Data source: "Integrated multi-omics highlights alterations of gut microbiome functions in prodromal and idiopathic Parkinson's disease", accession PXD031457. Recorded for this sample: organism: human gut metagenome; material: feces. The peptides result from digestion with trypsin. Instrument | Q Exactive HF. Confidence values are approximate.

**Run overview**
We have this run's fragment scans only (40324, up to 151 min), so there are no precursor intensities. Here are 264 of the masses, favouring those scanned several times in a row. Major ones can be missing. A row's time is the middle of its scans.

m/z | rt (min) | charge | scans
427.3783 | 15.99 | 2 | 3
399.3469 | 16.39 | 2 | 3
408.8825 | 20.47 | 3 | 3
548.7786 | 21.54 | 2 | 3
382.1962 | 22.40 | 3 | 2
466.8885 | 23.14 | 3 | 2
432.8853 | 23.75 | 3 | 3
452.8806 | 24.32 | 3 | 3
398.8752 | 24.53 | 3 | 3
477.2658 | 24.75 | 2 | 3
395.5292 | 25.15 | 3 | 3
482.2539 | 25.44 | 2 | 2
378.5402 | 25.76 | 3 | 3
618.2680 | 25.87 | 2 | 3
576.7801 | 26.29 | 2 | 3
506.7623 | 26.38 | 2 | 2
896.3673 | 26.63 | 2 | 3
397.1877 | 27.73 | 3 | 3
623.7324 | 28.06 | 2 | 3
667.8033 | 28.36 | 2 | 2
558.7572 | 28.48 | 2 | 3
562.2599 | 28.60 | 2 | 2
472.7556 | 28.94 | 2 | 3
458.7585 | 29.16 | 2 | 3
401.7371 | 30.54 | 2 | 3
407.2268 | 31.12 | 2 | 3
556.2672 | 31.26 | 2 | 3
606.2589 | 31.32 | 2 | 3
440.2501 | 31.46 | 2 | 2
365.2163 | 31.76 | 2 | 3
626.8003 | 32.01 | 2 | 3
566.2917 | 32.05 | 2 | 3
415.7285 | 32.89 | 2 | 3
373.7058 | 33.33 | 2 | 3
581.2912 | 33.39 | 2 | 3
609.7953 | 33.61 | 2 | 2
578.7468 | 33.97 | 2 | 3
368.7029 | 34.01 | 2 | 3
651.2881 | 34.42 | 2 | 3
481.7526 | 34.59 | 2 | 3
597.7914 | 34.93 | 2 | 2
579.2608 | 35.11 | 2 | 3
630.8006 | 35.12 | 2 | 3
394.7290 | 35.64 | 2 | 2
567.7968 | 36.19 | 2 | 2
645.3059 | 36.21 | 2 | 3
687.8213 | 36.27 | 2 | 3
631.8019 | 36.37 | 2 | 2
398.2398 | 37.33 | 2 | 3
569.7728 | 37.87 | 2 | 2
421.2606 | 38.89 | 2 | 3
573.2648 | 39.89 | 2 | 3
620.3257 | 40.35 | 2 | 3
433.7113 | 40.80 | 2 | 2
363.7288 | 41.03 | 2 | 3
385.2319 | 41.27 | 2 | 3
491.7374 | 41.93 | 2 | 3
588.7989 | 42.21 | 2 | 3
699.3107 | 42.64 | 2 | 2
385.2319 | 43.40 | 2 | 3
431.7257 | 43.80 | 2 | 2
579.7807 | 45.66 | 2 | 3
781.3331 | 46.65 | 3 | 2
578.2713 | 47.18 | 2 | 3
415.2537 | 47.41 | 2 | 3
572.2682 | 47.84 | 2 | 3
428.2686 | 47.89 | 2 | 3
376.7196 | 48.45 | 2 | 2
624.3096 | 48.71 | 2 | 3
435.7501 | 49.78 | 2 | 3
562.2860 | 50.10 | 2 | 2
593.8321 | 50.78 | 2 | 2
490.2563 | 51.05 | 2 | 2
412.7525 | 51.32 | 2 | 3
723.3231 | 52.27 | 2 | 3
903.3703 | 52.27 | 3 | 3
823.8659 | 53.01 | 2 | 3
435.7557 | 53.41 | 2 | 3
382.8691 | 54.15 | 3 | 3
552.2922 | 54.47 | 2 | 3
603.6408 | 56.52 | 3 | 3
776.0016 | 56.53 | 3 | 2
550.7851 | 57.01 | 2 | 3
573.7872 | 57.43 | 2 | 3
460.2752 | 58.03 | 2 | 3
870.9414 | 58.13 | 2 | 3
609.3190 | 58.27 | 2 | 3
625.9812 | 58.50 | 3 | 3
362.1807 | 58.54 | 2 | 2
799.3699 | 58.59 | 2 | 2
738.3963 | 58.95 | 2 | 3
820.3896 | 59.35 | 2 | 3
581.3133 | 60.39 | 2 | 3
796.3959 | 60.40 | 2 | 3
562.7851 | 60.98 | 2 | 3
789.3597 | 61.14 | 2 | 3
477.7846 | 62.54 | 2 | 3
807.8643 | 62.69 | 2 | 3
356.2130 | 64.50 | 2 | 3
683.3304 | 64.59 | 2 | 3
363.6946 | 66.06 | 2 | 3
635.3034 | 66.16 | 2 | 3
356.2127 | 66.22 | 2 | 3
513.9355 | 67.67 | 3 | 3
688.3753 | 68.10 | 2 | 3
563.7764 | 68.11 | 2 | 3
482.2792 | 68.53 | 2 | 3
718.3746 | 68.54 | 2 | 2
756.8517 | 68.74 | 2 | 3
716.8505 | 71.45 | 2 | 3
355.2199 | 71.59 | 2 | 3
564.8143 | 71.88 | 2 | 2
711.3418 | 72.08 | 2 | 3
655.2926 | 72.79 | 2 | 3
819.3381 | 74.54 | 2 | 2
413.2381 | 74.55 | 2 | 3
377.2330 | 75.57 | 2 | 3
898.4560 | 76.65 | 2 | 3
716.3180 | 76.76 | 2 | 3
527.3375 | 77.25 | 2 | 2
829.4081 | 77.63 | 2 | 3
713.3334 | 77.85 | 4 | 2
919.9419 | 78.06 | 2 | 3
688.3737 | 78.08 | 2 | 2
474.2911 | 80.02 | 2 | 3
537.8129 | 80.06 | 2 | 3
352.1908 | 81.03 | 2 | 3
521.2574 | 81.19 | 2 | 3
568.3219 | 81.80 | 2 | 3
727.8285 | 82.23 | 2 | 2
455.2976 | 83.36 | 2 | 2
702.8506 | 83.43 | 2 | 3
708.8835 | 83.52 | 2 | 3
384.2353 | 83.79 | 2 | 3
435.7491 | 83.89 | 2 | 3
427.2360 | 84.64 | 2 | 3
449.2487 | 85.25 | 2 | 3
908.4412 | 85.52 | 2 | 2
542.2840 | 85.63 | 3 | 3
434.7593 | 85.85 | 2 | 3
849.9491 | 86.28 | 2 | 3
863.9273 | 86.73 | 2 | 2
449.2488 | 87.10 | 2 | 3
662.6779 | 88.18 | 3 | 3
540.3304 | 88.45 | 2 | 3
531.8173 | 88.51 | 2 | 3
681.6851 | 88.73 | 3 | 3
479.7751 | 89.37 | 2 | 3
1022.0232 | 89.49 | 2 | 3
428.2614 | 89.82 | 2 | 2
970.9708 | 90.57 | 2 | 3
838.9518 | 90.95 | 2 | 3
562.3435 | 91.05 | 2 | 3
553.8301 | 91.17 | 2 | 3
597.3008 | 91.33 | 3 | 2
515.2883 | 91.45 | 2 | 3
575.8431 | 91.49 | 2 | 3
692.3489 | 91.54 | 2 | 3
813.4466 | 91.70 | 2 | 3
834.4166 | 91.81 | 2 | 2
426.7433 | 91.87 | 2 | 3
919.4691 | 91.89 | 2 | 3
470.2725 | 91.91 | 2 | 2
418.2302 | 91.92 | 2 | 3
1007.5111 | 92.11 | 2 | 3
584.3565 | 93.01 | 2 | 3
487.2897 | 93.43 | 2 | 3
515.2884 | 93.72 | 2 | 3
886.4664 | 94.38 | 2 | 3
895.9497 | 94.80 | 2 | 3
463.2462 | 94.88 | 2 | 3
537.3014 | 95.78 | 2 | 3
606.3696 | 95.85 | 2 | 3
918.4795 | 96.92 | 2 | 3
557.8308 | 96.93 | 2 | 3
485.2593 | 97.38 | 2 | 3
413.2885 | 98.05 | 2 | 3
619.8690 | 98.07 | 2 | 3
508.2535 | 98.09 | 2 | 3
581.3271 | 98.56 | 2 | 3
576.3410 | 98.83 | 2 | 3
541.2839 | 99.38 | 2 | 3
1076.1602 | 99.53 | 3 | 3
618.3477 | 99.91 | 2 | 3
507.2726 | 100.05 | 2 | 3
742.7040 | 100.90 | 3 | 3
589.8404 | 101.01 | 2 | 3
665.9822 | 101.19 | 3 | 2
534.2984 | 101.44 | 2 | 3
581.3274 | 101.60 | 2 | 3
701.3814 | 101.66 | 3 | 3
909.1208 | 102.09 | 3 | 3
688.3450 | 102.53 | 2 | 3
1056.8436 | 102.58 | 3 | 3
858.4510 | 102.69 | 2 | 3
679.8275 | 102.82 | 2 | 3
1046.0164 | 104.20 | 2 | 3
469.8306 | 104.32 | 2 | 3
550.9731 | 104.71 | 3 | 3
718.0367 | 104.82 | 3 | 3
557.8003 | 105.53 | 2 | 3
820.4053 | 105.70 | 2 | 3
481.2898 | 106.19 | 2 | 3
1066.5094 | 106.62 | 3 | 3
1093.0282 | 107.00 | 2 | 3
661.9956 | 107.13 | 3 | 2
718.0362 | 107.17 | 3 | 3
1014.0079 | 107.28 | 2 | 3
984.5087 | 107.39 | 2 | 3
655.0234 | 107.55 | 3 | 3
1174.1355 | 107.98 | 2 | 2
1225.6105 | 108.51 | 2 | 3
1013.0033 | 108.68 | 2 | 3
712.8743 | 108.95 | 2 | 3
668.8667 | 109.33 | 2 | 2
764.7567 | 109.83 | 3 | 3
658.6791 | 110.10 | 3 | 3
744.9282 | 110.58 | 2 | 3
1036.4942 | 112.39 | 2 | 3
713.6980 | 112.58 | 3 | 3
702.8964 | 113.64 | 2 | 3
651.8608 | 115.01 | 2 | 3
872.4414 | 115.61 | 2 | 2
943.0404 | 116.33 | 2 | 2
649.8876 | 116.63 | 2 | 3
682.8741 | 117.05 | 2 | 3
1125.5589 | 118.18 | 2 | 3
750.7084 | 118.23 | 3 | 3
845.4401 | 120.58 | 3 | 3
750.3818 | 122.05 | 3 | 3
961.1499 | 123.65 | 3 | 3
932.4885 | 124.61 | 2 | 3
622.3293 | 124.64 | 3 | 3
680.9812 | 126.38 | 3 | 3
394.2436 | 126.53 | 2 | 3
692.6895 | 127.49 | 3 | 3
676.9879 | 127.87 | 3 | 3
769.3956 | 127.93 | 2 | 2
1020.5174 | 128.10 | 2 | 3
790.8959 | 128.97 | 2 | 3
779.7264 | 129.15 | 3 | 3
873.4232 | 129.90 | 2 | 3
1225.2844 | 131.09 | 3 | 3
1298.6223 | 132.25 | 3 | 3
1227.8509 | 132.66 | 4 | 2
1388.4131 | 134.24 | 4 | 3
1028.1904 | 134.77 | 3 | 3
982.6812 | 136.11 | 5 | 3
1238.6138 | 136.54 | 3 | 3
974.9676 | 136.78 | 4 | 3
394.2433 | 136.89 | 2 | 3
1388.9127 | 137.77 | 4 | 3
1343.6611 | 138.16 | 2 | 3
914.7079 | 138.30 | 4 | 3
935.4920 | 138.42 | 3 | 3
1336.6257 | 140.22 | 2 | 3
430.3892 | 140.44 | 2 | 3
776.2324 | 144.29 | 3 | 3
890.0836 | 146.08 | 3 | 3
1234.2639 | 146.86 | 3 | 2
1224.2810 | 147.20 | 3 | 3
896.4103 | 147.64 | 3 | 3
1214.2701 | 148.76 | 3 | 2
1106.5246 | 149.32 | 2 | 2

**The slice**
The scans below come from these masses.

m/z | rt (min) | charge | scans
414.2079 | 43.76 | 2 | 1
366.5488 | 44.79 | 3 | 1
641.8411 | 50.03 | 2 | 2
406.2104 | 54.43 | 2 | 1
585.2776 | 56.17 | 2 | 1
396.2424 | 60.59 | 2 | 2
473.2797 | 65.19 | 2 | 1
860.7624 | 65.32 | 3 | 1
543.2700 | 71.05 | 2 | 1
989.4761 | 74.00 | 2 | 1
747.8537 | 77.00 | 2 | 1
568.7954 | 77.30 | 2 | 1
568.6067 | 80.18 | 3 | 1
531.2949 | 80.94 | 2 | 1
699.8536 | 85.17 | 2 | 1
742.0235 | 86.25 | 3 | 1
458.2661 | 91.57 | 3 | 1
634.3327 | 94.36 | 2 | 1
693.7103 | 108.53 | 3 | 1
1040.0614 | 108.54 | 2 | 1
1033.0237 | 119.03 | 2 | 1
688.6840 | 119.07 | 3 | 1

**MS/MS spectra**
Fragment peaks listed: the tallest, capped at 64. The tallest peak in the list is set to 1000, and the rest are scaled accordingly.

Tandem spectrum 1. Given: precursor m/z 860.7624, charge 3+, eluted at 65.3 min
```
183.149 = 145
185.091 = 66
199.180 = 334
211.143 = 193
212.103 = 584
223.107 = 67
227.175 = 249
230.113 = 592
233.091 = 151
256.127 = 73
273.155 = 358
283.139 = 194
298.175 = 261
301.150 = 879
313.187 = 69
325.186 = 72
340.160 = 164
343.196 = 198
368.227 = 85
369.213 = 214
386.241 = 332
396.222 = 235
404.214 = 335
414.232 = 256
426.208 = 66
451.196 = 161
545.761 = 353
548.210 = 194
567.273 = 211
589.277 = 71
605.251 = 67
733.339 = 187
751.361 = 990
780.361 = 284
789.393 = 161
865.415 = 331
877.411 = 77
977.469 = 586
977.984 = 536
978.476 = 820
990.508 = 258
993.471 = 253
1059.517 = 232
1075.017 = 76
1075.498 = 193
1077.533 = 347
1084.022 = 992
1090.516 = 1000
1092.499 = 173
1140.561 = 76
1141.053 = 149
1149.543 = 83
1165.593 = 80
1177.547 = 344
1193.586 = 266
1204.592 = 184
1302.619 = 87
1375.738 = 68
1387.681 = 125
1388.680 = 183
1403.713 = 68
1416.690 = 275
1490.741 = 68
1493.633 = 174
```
Interpretation: ATGALPDGRPAGEPLSPGANPSYGAEK
Confidence: near certain
Annotated peaks: 1090.52 y11; 1084.02 y22++; 751.36 y7; 301.15 b4; 978.48 y20++ isotope; 230.11 b3; 212.10 b3-H2O; 977.98 y20++; 273.16 a4; 545.76 y11++; 1177.55 y12; 404.21 y4; 386.24 a5; 1193.59 b13; 298.18 internal PLS; 990.51 b11-NH3; 414.23 b5; 993.47 y10; 396.22 b5-H2O; 567.27 y5; 343.20 internal TGAL; 283.14 b4-H2O; 1075.50 y22-NH3++; 211.14 internal LP; 1204.59 y25++; 1388.68 y14 isotope; 340.16 internal PGAN; 1141.05 y23++ isotope; 183.15 internal LP-CO; 1387.68 y14; 1165.59 a13; 1075.02 y22-H2O++; 1140.56 y23++; 589.28 y12++; 1375.74 a15; 1403.71 b15; 605.25 internal PSYGAE; 185.09 internal SP; 426.21 internal PDGR

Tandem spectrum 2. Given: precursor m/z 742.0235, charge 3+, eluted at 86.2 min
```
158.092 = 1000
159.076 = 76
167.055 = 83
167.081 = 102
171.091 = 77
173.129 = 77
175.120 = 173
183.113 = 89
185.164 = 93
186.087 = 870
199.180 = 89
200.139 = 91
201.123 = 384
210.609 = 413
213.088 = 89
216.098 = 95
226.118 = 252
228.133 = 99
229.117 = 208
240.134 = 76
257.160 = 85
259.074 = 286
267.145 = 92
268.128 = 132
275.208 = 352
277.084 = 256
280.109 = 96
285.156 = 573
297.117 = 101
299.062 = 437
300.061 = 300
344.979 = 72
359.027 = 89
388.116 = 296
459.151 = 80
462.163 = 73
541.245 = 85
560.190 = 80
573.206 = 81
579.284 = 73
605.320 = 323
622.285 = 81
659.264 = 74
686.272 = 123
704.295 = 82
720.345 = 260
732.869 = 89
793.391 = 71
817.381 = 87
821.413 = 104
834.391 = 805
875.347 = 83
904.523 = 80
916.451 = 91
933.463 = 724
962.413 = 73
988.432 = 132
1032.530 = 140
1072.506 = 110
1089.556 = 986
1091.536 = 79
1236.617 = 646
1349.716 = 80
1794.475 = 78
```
Interpretation: NAVEM[Oxidation]EANLFGVVNDTNDKK
Confidence: near certain
Annotated peaks: 158.09 a2; 1089.56 y10; 186.09 b2; 834.39 y7; 933.46 y8; 1236.62 y11; 285.16 b3; 201.12 internal VE-CO; 275.21 y2; 605.32 y5; 259.07 internal EM[Oxidation]-H2O; 720.35 y6; 277.08 internal EM[Oxidation]; 229.12 internal VE; 1032.53 y9; 988.43 b9; 268.13 b3-NH3; 1072.51 y10-NH3; 228.13 internal NL; 216.10 internal TN; 267.15 b3-H2O; 200.14 internal NL-CO; 916.45 y8-NH3; 817.38 y7-NH3; 257.16 a3; 875.35 b8; 1349.72 y12; 462.16 internal M[Oxidation]EAN

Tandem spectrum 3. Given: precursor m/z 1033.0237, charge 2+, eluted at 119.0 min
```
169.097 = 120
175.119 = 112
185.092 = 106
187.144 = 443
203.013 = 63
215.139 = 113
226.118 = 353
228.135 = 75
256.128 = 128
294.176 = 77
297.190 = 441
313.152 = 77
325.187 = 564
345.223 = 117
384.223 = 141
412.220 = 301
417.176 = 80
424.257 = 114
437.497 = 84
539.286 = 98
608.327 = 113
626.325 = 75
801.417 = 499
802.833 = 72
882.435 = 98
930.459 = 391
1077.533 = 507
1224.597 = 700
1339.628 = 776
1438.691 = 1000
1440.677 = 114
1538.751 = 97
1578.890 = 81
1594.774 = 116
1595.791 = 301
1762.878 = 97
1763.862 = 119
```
Interpretation: TISPAGVVDFFEGGAAAEAVR with an M+1 precursor
Confidence: near certain
Annotated peaks: 1438.69 y14; 1339.63 y13; 1224.60 y12; 325.19 internal PAGV; 1077.53 y11; 801.42 y9; 187.14 a2; 930.46 y10; 226.12 internal PAG; 1595.79 y16 isotope; 256.13 internal SPA; 169.10 internal PA; 1763.86 y18 isotope; 345.22 y3; 1594.77 y16; 424.26 internal PAGVV; 215.14 b2; 175.12 y1; 185.09 internal SP; 539.29 internal PAGVVD; 1762.88 y18; 313.15 internal SPAG; 228.14 internal AGV

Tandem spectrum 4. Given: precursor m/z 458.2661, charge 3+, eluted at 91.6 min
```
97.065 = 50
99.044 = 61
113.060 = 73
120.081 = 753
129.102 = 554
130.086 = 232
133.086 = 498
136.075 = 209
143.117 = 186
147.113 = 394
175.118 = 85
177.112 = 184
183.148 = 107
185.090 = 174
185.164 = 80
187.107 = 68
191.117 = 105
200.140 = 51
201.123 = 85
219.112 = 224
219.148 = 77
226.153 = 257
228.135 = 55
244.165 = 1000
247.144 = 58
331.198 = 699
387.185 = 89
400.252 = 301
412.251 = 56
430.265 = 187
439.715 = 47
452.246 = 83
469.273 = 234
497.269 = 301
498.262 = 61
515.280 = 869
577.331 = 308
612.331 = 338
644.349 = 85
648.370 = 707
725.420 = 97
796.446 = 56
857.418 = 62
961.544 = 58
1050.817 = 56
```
Interpretation: KTGIDPLAFVSPK
Confidence: near certain
Annotated peaks: 244.17 y2; 515.28 b5; 120.08 immonium F; 648.37 y6; 331.20 y3; 129.10 y1-H2O; 147.11 y1; 612.33 b6; 577.33 y5; 400.25 b4; 497.27 b5-H2O; 226.15 y2-H2O; 130.09 y1-NH3; 219.11 internal AF; 430.27 y4; 185.09 internal SP; 191.12 internal AF-CO; 725.42 b7; 387.19 internal TGID; 219.15 internal FV-CO; 187.11 internal VS; 498.26 b5-NH3; 247.14 internal FV; 796.45 b8; 412.25 y4-H2O

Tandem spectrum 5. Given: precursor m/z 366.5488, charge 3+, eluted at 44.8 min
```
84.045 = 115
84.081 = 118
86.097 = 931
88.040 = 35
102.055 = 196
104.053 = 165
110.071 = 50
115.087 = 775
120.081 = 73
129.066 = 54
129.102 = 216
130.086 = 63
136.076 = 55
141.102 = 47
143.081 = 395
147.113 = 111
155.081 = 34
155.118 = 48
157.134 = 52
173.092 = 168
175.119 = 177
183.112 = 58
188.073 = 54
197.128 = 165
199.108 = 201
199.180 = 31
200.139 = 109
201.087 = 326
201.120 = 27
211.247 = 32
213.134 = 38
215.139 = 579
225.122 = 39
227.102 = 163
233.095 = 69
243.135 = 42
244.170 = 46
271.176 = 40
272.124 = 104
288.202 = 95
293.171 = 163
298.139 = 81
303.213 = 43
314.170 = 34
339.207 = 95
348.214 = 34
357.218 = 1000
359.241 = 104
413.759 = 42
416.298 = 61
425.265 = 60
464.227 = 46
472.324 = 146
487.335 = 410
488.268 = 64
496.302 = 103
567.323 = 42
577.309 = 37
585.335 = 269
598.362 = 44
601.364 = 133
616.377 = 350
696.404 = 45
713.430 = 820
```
Interpretation: AAEIPEAIRK
Confidence: near certain
Annotated peaks: 357.22 y6++; 86.10 immonium L/I; 713.43 y6; 115.09 a2; 215.14 internal EI-CO; 487.34 y4; 143.08 b2; 616.38 y5; 201.09 internal AE; 129.10 y1-H2O; 199.11 internal PE-CO; 102.06 immonium E; 173.09 internal AE-CO; 227.10 internal PE; 84.08 immonium K-NH3; 84.05 immonium E-H2O; 147.11 y1; 200.14 y3-NH3++; 272.12 b3; 298.14 internal PEA; 130.09 y1-NH3; 416.30 y3; 244.17 y4++; 696.40 y6-NH3; 598.36 y5-H2O; 303.21 y2; 413.76 y7++; 567.32 internal PEAIR; 243.14 internal EI; 225.12 internal EI-H2O; 348.21 y6-H2O++; 314.17 internal AEI

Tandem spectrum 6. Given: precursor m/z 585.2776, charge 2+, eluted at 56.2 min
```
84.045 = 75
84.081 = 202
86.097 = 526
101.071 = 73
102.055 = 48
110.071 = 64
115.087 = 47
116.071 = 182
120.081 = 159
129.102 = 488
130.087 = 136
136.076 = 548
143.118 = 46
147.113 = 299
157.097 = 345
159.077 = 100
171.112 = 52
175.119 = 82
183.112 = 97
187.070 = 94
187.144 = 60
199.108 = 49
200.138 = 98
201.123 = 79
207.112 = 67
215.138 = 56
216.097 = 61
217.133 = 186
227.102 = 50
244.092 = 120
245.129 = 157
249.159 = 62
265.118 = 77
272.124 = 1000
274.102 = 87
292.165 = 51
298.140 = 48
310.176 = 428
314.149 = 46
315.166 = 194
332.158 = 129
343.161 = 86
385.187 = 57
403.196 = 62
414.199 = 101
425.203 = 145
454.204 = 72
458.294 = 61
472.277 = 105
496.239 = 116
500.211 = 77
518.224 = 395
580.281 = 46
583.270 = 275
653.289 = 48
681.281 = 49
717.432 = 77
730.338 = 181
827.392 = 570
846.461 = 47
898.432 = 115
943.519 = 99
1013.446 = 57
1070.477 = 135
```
Interpretation: VGDAPFSADYK
Confidence: near certain
Annotated peaks: 272.12 b3; 827.39 y7; 136.08 immonium Y; 129.10 a2; 310.18 y2; 518.22 internal PFSAD; 157.10 b2; 147.11 y1; 583.27 y5; 84.08 immonium K-NH3; 315.17 a4; 217.13 internal PF-CO; 730.34 y6; 120.08 immonium F; 245.13 internal PF; 425.20 y3; 130.09 y1-NH3; 1070.48 y10; 332.16 internal PFS; 244.09 internal GDA; 496.24 y4; 898.43 y8; 414.20 y7++; 159.08 internal SA; 187.07 internal DA; 274.10 internal SAD; 343.16 b4; 403.20 internal APFS; 292.17 y2-H2O; 681.28 internal PFSADY; 314.15 internal PFS-H2O

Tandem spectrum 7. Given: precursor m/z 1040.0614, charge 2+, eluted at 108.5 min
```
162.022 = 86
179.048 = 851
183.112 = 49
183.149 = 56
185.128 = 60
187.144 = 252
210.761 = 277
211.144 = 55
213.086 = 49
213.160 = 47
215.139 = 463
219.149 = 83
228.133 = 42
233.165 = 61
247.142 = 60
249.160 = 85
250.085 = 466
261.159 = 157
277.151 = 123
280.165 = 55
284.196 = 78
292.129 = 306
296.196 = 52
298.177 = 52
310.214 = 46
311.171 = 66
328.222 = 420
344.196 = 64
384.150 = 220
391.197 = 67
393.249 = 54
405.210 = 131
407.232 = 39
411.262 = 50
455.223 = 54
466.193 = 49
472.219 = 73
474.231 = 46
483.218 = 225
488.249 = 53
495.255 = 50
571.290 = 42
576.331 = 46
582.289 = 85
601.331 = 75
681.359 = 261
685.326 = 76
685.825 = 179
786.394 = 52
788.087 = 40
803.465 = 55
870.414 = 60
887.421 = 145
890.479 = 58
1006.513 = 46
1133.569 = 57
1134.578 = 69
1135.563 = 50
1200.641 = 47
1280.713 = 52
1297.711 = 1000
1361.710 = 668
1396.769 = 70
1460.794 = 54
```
Interpretation: TLLYQVPGGM[Oxidation]LSNLTSQLK
Confidence: very likely
Annotated peaks: 1297.71 y13-CH4SO; 1361.71 y13; 215.14 b2; 328.22 b3; 681.36 y13++; 187.14 a2; 405.21 internal LYQ; 601.33 b5-H2O; 472.22 internal PGGM[Oxidation]L; 1396.77 y14-CH4SO; 1134.58 y10-NH3 isotope; 391.20 internal YQV; 311.17 internal VPGG; 890.48 y8; 1133.57 y10-NH3; 803.47 y7; 1460.79 y14; 488.25 internal YQVP; 786.39 y15-NH3++; 1135.56 y10-NH3 2nd isotope; 310.21 b3-H2O; 576.33 y5

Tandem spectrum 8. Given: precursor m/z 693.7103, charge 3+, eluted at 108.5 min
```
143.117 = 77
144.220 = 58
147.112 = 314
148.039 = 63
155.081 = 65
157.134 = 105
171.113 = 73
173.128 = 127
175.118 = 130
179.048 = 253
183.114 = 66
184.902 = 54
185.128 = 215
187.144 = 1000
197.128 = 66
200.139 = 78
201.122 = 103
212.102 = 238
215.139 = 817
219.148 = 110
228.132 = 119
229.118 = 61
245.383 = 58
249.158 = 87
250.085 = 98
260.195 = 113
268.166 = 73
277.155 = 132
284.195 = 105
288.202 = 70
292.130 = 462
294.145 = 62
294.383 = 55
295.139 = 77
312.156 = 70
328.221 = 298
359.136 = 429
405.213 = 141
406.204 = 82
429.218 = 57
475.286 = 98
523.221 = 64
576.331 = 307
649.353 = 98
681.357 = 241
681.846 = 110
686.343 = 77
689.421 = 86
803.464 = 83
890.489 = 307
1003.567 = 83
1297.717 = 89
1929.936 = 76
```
The same neutral mass as scan 7, in a different charge state and at about the same time. The peaks in common include scan 7's b2, b3, y5, y7, y8 and y13++.
Interpretation: TLLYQVPGGM[Oxidation]LSNLTSQLK
Confidence: near certain
Annotated peaks: 187.14 a2; 215.14 b2; 292.13 internal YQ; 359.14 internal PGGM[Oxidation]; 147.11 y1; 890.49 y8; 576.33 y5; 328.22 b3; 681.36 y13++; 212.10 internal PGG; 405.21 internal LYQ; 277.16 internal LY; 173.13 internal LS-CO; 228.13 internal QV; 260.20 y2; 201.12 internal LS; 649.35 y13-CH4SO++; 475.29 y4; 1297.72 y13-CH4SO; 249.16 internal LY-CO; 689.42 y6; 803.46 y7; 1003.57 y9; 200.14 internal QV-CO; 197.13 b2-H2O; 183.11 internal LS-H2O; 155.08 internal PG

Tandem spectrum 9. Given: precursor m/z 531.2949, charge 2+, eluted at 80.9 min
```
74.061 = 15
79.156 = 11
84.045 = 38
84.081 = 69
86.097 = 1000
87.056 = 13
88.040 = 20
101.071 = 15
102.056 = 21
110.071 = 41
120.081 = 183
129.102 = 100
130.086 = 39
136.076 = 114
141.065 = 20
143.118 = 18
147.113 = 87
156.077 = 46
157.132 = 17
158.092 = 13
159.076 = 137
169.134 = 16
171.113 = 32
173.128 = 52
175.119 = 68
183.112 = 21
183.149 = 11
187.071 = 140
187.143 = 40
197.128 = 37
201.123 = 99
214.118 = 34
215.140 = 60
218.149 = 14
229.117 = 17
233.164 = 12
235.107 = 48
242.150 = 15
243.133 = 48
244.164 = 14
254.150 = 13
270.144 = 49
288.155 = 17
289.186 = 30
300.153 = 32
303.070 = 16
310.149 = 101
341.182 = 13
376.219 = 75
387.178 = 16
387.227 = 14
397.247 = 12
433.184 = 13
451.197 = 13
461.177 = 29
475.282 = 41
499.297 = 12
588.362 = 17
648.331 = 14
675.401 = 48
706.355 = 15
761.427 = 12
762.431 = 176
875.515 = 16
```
Interpretation: DAISSLVSAAK
Confidence: near certain
Annotated peaks: 86.10 immonium L/I; 762.43 y8; 187.07 b2; 159.08 a2; 129.10 y1-H2O; 201.12 y2-NH3; 147.11 y1; 376.22 y4; 84.08 immonium K-NH3; 270.14 internal ISS-H2O; 675.40 y7; 475.28 y5; 130.09 y1-NH3; 300.15 b3; 289.19 y3; 88.04 a1; 288.16 internal ISS; 588.36 y6; 875.52 y9; 387.18 b4; 387.23 internal SSLV; 218.15 y2

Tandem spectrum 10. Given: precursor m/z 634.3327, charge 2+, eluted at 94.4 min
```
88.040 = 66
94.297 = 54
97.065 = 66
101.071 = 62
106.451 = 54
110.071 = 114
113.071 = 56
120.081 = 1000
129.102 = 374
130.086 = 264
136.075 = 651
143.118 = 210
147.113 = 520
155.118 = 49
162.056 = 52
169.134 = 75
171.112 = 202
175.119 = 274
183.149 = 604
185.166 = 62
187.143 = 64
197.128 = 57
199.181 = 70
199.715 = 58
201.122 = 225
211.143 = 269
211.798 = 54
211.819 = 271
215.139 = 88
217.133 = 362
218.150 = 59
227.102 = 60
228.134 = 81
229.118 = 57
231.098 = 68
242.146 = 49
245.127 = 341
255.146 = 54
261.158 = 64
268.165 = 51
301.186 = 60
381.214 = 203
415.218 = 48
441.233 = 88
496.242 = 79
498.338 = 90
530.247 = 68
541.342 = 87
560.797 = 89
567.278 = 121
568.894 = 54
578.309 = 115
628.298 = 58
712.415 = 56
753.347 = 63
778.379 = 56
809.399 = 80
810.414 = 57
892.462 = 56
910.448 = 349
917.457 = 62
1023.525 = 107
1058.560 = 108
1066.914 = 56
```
Interpretation: FPLTEIADYAK
Confidence: near certain
Annotated peaks: 120.08 immonium F; 136.08 immonium Y; 183.15 internal PL-CO; 147.11 y1; 129.10 y1-H2O; 217.13 a2; 910.45 y8; 245.13 b2; 211.14 internal PL; 130.09 y1-NH3; 201.12 y2-NH3; 381.21 y3; 567.28 y5; 1023.53 y9; 560.80 y10++; 441.23 internal PLTE; 215.14 internal LT; 809.40 y7; 496.24 y4; 231.10 internal TE; 88.04 immonium D; 187.14 internal LT-CO; 218.15 y2; 810.41 y7 isotope; 197.13 internal LT-H2O; 415.22 internal TEIA

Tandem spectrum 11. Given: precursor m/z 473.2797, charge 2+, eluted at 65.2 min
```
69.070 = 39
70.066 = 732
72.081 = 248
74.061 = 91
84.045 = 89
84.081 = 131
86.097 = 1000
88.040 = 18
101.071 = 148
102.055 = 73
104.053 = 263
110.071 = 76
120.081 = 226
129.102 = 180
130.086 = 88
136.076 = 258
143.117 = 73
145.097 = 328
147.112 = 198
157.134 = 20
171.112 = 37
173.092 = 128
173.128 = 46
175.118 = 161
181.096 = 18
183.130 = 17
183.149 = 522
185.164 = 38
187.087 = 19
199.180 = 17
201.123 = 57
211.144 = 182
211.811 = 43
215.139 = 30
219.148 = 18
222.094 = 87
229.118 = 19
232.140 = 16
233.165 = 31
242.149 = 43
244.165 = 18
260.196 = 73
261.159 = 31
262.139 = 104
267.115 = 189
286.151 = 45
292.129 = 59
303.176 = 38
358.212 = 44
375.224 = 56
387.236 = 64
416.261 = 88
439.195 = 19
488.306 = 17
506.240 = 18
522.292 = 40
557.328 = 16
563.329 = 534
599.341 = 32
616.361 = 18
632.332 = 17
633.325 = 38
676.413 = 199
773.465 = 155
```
Interpretation: TAPIFLQR
Confidence: very likely
Annotated peaks: 86.10 immonium L/I; 70.07 immonium P; 563.33 y4; 183.15 internal PI-CO; 145.10 a2; 120.08 immonium F; 676.41 y5; 211.14 internal PI; 175.12 y1; 773.47 y6; 101.07 immonium Q; 173.09 b2; 74.06 a1; 84.05 immonium Q-NH3; 416.26 y3; 387.24 y6++; 286.15 y2-NH3; 358.21 internal PIF; 242.15 a3; 303.18 y2; 261.16 internal IF; 233.17 internal IF-CO

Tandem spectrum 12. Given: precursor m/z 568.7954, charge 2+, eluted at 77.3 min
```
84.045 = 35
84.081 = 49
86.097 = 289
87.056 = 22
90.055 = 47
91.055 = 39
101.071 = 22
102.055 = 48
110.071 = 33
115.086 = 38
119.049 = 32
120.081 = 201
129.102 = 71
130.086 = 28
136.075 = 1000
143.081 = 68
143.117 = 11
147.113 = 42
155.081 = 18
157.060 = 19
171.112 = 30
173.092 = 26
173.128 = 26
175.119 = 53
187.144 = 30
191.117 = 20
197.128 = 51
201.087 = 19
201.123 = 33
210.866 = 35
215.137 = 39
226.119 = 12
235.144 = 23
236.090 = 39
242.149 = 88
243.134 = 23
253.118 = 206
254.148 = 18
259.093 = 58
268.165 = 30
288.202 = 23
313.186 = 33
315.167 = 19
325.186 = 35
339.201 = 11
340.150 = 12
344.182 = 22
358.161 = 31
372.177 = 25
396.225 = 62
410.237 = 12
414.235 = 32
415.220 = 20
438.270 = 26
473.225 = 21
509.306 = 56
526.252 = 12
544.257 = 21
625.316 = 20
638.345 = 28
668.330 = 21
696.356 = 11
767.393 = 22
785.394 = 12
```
Interpretation: AAVATIEEVYA
Confidence: near certain
Annotated peaks: 136.08 immonium Y; 86.10 immonium L/I; 253.12 y2; 242.15 b3; 143.08 b2; 396.23 b5-H2O; 259.09 internal EE; 509.31 b6-H2O; 197.13 internal TI-H2O; 102.06 immonium E; 90.06 y1; 215.14 internal TI; 115.09 a2; 84.05 immonium E-H2O; 313.19 b4; 414.24 b5; 358.16 internal EEV; 187.14 internal TI-CO; 171.11 internal AV; 638.35 b7-H2O; 173.09 internal AT; 372.18 internal IEE; 243.13 internal IE; 767.39 b8-H2O; 344.18 internal TIE; 473.23 internal TIEE; 415.22 internal ATIE; 155.08 internal AT-H2O; 340.15 internal EEV-H2O; 785.39 b8; 143.12 internal AV-CO

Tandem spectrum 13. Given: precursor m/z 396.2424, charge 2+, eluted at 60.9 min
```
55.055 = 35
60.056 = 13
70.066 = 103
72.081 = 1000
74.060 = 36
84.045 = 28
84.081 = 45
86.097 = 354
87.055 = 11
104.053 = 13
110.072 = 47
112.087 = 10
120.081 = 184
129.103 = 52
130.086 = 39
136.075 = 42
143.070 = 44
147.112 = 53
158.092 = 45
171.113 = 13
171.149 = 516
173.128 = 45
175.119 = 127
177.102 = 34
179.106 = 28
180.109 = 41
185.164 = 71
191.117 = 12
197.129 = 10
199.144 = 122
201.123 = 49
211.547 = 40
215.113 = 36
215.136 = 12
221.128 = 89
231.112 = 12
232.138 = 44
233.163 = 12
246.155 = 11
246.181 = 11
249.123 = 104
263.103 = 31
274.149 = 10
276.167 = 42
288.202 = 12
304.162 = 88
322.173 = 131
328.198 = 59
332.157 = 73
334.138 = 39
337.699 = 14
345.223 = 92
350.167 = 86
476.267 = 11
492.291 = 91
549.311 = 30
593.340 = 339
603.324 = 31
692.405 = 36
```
Interpretation: VVTFLGR
Confidence: near certain
Annotated peaks: 72.08 immonium V; 171.15 a2; 86.10 immonium L/I; 593.34 y5; 120.08 immonium F; 175.12 y1; 199.14 b2; 249.12 internal TF; 345.22 y3; 492.29 y4; 221.13 internal TF-CO; 328.20 y3-NH3; 201.12 internal VT; 158.09 y1-NH3; 173.13 internal VT-CO; 232.14 y2; 692.41 y6; 74.06 immonium T; 215.11 y2-NH3; 337.70 y6-H2O++; 171.11 internal LG; 231.11 internal TF-H2O; 112.09 immonium R-NH3

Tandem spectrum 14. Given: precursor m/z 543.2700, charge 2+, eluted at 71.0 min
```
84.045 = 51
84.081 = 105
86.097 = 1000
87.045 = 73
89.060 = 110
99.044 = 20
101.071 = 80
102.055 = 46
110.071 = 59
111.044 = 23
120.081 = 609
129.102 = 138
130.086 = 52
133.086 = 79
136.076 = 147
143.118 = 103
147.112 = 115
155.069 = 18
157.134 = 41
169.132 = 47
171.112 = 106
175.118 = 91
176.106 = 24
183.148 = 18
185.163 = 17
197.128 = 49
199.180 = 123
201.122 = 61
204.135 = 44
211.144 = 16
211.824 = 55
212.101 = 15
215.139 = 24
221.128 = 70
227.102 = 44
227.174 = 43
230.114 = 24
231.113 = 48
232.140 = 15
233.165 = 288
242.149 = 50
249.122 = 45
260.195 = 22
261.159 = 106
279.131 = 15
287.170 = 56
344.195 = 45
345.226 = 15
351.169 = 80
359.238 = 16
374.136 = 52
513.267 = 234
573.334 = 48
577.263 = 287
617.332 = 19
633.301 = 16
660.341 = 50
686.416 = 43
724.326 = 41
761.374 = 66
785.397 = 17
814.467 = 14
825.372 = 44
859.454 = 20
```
Interpretation: unidentified

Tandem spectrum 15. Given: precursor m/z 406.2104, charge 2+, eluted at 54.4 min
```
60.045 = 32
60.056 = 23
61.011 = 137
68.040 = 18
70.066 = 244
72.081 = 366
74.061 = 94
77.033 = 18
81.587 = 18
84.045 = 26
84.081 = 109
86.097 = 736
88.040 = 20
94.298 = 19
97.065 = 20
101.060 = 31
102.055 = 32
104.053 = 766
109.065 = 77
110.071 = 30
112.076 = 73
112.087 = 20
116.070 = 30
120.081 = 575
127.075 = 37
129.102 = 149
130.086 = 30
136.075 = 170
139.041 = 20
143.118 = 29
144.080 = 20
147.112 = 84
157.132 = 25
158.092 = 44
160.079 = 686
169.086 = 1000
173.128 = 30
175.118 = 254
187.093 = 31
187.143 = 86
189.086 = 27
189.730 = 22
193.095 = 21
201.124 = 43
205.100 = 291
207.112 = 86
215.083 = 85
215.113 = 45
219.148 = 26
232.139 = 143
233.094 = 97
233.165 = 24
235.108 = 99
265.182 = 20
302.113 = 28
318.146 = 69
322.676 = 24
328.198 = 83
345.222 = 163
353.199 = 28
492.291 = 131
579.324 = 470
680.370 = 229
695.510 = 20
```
Interpretation: MTSFLGR
Confidence: near certain
Annotated peaks: 104.05 immonium M; 86.10 immonium L/I; 120.08 immonium F; 579.32 y5; 205.10 a2; 175.12 y1; 680.37 y6; 345.22 y3; 232.14 y2; 492.29 y4; 235.11 internal SF; 233.09 b2; 74.06 immonium T; 207.11 internal SF-CO; 215.08 b2-H2O; 328.20 y3-NH3; 215.11 y2-NH3; 158.09 y1-NH3; 60.05 immonium S; 302.11 b3-H2O; 189.09 internal TS; 112.09 immonium R-NH3

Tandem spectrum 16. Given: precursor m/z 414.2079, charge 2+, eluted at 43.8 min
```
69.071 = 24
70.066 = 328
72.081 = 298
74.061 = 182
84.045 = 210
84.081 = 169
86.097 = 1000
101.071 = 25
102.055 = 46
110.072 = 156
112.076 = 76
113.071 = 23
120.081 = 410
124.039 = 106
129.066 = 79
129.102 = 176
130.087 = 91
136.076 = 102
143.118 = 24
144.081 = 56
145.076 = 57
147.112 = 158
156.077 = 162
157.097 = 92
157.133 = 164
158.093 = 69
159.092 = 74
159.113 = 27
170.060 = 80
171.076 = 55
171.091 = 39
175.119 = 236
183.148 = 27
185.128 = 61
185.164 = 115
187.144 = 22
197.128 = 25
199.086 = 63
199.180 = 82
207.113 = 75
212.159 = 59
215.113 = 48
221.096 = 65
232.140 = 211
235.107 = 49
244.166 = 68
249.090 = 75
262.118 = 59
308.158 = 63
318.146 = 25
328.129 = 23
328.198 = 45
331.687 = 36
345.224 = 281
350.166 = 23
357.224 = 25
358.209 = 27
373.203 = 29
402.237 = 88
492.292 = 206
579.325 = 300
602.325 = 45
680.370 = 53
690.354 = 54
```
Relative to scan 15, the neutral mass is about 16.00 Da heavier. Shared peaks include scan 15's y1, y2, y3, y4, y5 and y6. Moved by the same mass: scan 15's b2 to 249.09.
Interpretation: M[Oxidation]TSFLGR
Confidence: near certain
Annotated peaks: 86.10 immonium L/I; 120.08 immonium F; 579.33 y5; 345.22 y3; 175.12 y1; 232.14 y2; 492.29 y4; 74.06 immonium T; 207.11 internal SF-CO; 249.09 b2; 158.09 y1-NH3; 221.10 a2; 680.37 y6; 235.11 internal SF; 215.11 y2-NH3; 328.20 y3-NH3; 331.69 y6-H2O++

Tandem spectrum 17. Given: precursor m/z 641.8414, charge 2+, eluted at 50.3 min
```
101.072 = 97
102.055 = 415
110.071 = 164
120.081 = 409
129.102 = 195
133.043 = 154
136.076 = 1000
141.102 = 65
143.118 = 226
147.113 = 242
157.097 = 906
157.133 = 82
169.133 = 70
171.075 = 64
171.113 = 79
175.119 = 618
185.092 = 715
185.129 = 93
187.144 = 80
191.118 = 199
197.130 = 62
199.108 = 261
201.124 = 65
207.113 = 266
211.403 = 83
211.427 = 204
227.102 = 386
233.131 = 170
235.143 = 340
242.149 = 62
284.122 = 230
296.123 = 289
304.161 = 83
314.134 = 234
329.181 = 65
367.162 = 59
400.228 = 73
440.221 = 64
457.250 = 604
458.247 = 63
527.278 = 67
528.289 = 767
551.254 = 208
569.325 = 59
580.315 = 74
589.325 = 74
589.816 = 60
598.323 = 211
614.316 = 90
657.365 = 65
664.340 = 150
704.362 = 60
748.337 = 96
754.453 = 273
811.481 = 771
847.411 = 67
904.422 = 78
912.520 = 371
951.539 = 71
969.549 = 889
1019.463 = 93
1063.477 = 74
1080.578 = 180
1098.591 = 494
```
Interpretation: SPEGTGIIAGGPAR
Confidence: near certain
Annotated peaks: 157.10 a2; 969.55 y11; 811.48 y9; 528.29 y6; 185.09 b2; 175.12 y1; 457.25 y5; 1098.59 y12; 102.06 immonium E; 227.10 internal PE; 912.52 y10; 296.12 b3-H2O; 754.45 y8; 199.11 internal PE-CO; 314.13 b3; 284.12 internal PEG; 143.12 internal GI-CO; 598.32 y13++; 1080.58 y12-H2O; 185.13 internal IA; 157.13 internal IA-CO; 171.11 internal GI; 589.33 y13-H2O++; 400.23 y4; 951.54 y11-H2O; 329.18 internal GTGI; 440.22 y5-NH3; 458.25 y5 isotope; 242.15 internal IAG; 589.82 y13-NH3++

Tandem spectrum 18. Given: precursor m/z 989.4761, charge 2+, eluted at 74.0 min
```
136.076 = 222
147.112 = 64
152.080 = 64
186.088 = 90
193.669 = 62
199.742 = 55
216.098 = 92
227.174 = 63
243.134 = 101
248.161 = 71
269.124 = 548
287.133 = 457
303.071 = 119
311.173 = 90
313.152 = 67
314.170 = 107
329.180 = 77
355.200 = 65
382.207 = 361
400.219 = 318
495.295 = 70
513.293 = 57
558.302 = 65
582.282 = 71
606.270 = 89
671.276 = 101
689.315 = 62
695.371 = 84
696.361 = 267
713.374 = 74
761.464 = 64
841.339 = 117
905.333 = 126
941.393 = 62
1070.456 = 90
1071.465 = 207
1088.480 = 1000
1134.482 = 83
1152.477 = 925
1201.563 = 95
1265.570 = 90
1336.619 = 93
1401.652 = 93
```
Interpretation: ANTLIEALPNTSM[Oxidation]NEDTK
Confidence: near certain
Annotated peaks: 1088.48 y10-CH4SO; 1152.48 y10; 269.12 b3-H2O; 287.13 b3; 382.21 b4-H2O; 400.22 b4; 696.36 b7-NH3; 314.17 internal IEA; 243.13 internal IE; 1201.56 y11-CH4SO; 1401.65 y13-CH4SO; 1336.62 y12; 216.10 internal NT; 1265.57 y11; 186.09 b2; 311.17 internal NTL-H2O; 606.27 y5; 695.37 b7-H2O; 1134.48 y10-H2O; 329.18 internal NTL; 713.37 b7; 248.16 y2; 495.30 b5-H2O; 313.15 internal PNT; 147.11 y1; 227.17 internal LI; 941.39 y8; 689.32 y6-CH4SO; 513.29 b5

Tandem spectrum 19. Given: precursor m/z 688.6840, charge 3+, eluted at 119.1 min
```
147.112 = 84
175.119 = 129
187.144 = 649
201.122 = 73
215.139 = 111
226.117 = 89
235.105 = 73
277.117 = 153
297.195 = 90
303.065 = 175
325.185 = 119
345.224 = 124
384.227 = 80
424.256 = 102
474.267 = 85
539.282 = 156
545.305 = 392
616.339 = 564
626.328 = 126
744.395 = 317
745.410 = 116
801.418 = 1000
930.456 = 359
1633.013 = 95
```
Interpretation: TISPAGVVDFFEGGAAAEAVR
Confidence: near certain
Annotated peaks: 801.42 y9; 187.14 a2; 616.34 y6; 545.31 y5; 930.46 y10; 744.40 y8; 539.28 y11++; 277.12 internal FE; 175.12 y1; 345.22 y3; 325.19 internal PAGV; 745.41 y8 isotope; 215.14 b2; 424.26 internal PAGVV; 226.12 internal PAG; 474.27 y4; 201.12 internal IS

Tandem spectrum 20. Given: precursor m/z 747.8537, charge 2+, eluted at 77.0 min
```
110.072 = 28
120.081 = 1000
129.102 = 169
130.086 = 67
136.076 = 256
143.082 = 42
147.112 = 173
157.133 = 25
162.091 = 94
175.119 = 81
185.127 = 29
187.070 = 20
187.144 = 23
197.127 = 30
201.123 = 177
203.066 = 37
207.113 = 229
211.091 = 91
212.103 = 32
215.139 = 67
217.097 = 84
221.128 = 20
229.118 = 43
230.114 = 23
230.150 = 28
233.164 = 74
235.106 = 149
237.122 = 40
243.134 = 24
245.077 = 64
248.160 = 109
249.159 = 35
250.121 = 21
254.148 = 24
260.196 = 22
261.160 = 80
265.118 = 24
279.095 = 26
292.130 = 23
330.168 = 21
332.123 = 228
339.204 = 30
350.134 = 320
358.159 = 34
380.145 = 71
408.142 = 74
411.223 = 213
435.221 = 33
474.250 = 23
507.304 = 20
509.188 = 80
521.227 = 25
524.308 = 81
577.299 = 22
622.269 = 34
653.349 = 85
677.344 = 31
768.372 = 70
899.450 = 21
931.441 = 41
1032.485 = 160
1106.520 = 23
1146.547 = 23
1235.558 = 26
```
Interpretation: FSDITYDEIYTK
Confidence: near certain
Annotated peaks: 120.08 immonium F; 350.13 b3; 136.08 immonium Y; 207.11 a2; 332.12 b3-H2O; 411.22 y3; 201.12 internal DI-CO; 147.11 y1; 129.10 y1-H2O; 1032.49 y8; 235.11 b2; 248.16 y2; 653.35 y5; 217.10 b2-H2O; 524.31 y4; 509.19 internal TYDE; 408.14 internal YDE; 380.15 internal TYD; 768.37 y6; 215.14 internal IT; 130.09 y1-NH3; 245.08 internal DE; 229.12 internal DI; 931.44 y7; 237.12 internal TY-CO; 203.07 internal SD; 249.16 y2 isotope; 358.16 internal DEI; 197.13 internal IT-H2O; 230.15 y2-H2O; 279.10 internal YD; 521.23 internal YDEI; 243.13 internal EI; 265.12 internal TY; 187.14 internal IT-CO; 330.17 internal DIT

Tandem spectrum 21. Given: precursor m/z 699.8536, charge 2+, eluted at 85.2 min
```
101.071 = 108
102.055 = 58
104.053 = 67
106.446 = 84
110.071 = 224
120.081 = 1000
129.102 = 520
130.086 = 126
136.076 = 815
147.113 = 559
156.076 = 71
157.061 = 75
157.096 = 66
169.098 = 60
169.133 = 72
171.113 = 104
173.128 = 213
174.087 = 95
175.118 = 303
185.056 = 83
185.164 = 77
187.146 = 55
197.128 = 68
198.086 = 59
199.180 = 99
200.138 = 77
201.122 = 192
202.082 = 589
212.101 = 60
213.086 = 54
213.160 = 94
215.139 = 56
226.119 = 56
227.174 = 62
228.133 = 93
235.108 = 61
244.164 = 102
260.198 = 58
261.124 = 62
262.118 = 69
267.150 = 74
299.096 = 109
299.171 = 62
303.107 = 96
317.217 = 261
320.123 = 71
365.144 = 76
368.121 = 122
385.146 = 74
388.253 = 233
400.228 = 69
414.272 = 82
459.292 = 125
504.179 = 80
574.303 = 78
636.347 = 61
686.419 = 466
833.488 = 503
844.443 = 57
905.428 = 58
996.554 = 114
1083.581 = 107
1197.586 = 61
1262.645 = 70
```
Interpretation: SNNSYFGGIAAGLK
Confidence: near certain
Annotated peaks: 120.08 immonium F; 136.08 immonium Y; 202.08 b2; 147.11 y1; 129.10 y1-H2O; 833.49 y9; 686.42 y8; 317.22 y3; 388.25 y4; 130.09 y1-NH3; 459.29 y5; 996.55 y10; 299.10 b3-NH3; 1083.58 y11; 171.11 internal GI; 174.09 a2; 228.13 internal GGI; 185.06 b2-NH3; 365.14 internal NSY; 385.15 b4-H2O; 262.12 internal FGG; 299.17 internal GGIA; 260.20 y2

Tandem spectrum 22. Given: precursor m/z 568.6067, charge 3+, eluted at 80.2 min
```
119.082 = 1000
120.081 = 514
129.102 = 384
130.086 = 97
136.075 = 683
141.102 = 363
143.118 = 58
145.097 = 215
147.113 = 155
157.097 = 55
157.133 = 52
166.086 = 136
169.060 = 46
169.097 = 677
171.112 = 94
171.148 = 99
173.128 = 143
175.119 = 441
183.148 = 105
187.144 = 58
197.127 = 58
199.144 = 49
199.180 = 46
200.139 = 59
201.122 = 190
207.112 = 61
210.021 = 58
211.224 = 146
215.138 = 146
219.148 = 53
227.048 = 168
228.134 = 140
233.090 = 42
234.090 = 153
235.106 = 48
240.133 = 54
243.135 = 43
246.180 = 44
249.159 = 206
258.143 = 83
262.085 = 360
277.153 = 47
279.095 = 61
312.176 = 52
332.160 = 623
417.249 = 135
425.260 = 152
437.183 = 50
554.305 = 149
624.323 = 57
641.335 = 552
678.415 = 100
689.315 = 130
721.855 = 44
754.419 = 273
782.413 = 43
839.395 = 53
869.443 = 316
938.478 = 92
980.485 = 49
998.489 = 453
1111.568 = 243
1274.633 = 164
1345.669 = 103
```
Interpretation: TC[Carbamidomethyl]PAYIEDISEIHR
Confidence: near certain
Annotated peaks: 136.08 immonium Y; 332.16 internal PAY; 641.34 y5; 998.49 y8; 175.12 y1; 262.09 b2; 869.44 y7; 754.42 y6; 1111.57 y9; 1274.63 y10; 234.09 a2; 425.26 y3; 554.31 y4; 689.32 internal PAYIED; 1345.67 y11; 312.18 y2; 980.49 y8-H2O

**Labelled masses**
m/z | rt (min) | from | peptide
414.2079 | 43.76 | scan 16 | M[Oxidation]TSFLGR
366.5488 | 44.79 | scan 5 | AAEIPEAIRK
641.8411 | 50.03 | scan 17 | SPEGTGIIAGGPAR
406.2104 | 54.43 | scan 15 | MTSFLGR
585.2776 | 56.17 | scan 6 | VGDAPFSADYK
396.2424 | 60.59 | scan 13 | VVTFLGR
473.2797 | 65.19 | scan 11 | TAPIFLQR
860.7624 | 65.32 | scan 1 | ATGALPDGRPAGEPLSPGANPSYGAEK
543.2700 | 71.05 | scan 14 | unknown
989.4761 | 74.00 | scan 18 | ANTLIEALPNTSM[Oxidation]NEDTK
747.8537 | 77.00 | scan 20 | FSDITYDEIYTK
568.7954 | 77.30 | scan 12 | AAVATIEEVYA
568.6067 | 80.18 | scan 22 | TC[Carbamidomethyl]PAYIEDISEIHR
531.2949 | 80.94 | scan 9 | DAISSLVSAAK
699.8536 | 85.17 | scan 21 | SNNSYFGGIAAGLK
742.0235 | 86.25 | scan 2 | NAVEM[Oxidation]EANLFGVVNDTNDKK
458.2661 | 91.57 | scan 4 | KTGIDPLAFVSPK
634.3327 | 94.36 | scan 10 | FPLTEIADYAK
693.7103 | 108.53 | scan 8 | TLLYQVPGGM[Oxidation]LSNLTSQLK
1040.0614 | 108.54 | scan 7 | TLLYQVPGGM[Oxidation]LSNLTSQLK
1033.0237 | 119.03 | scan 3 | TISPAGVVDFFEGGAAAEAVR with an M+1 precursor
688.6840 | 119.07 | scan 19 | TISPAGVVDFFEGGAAAEAVR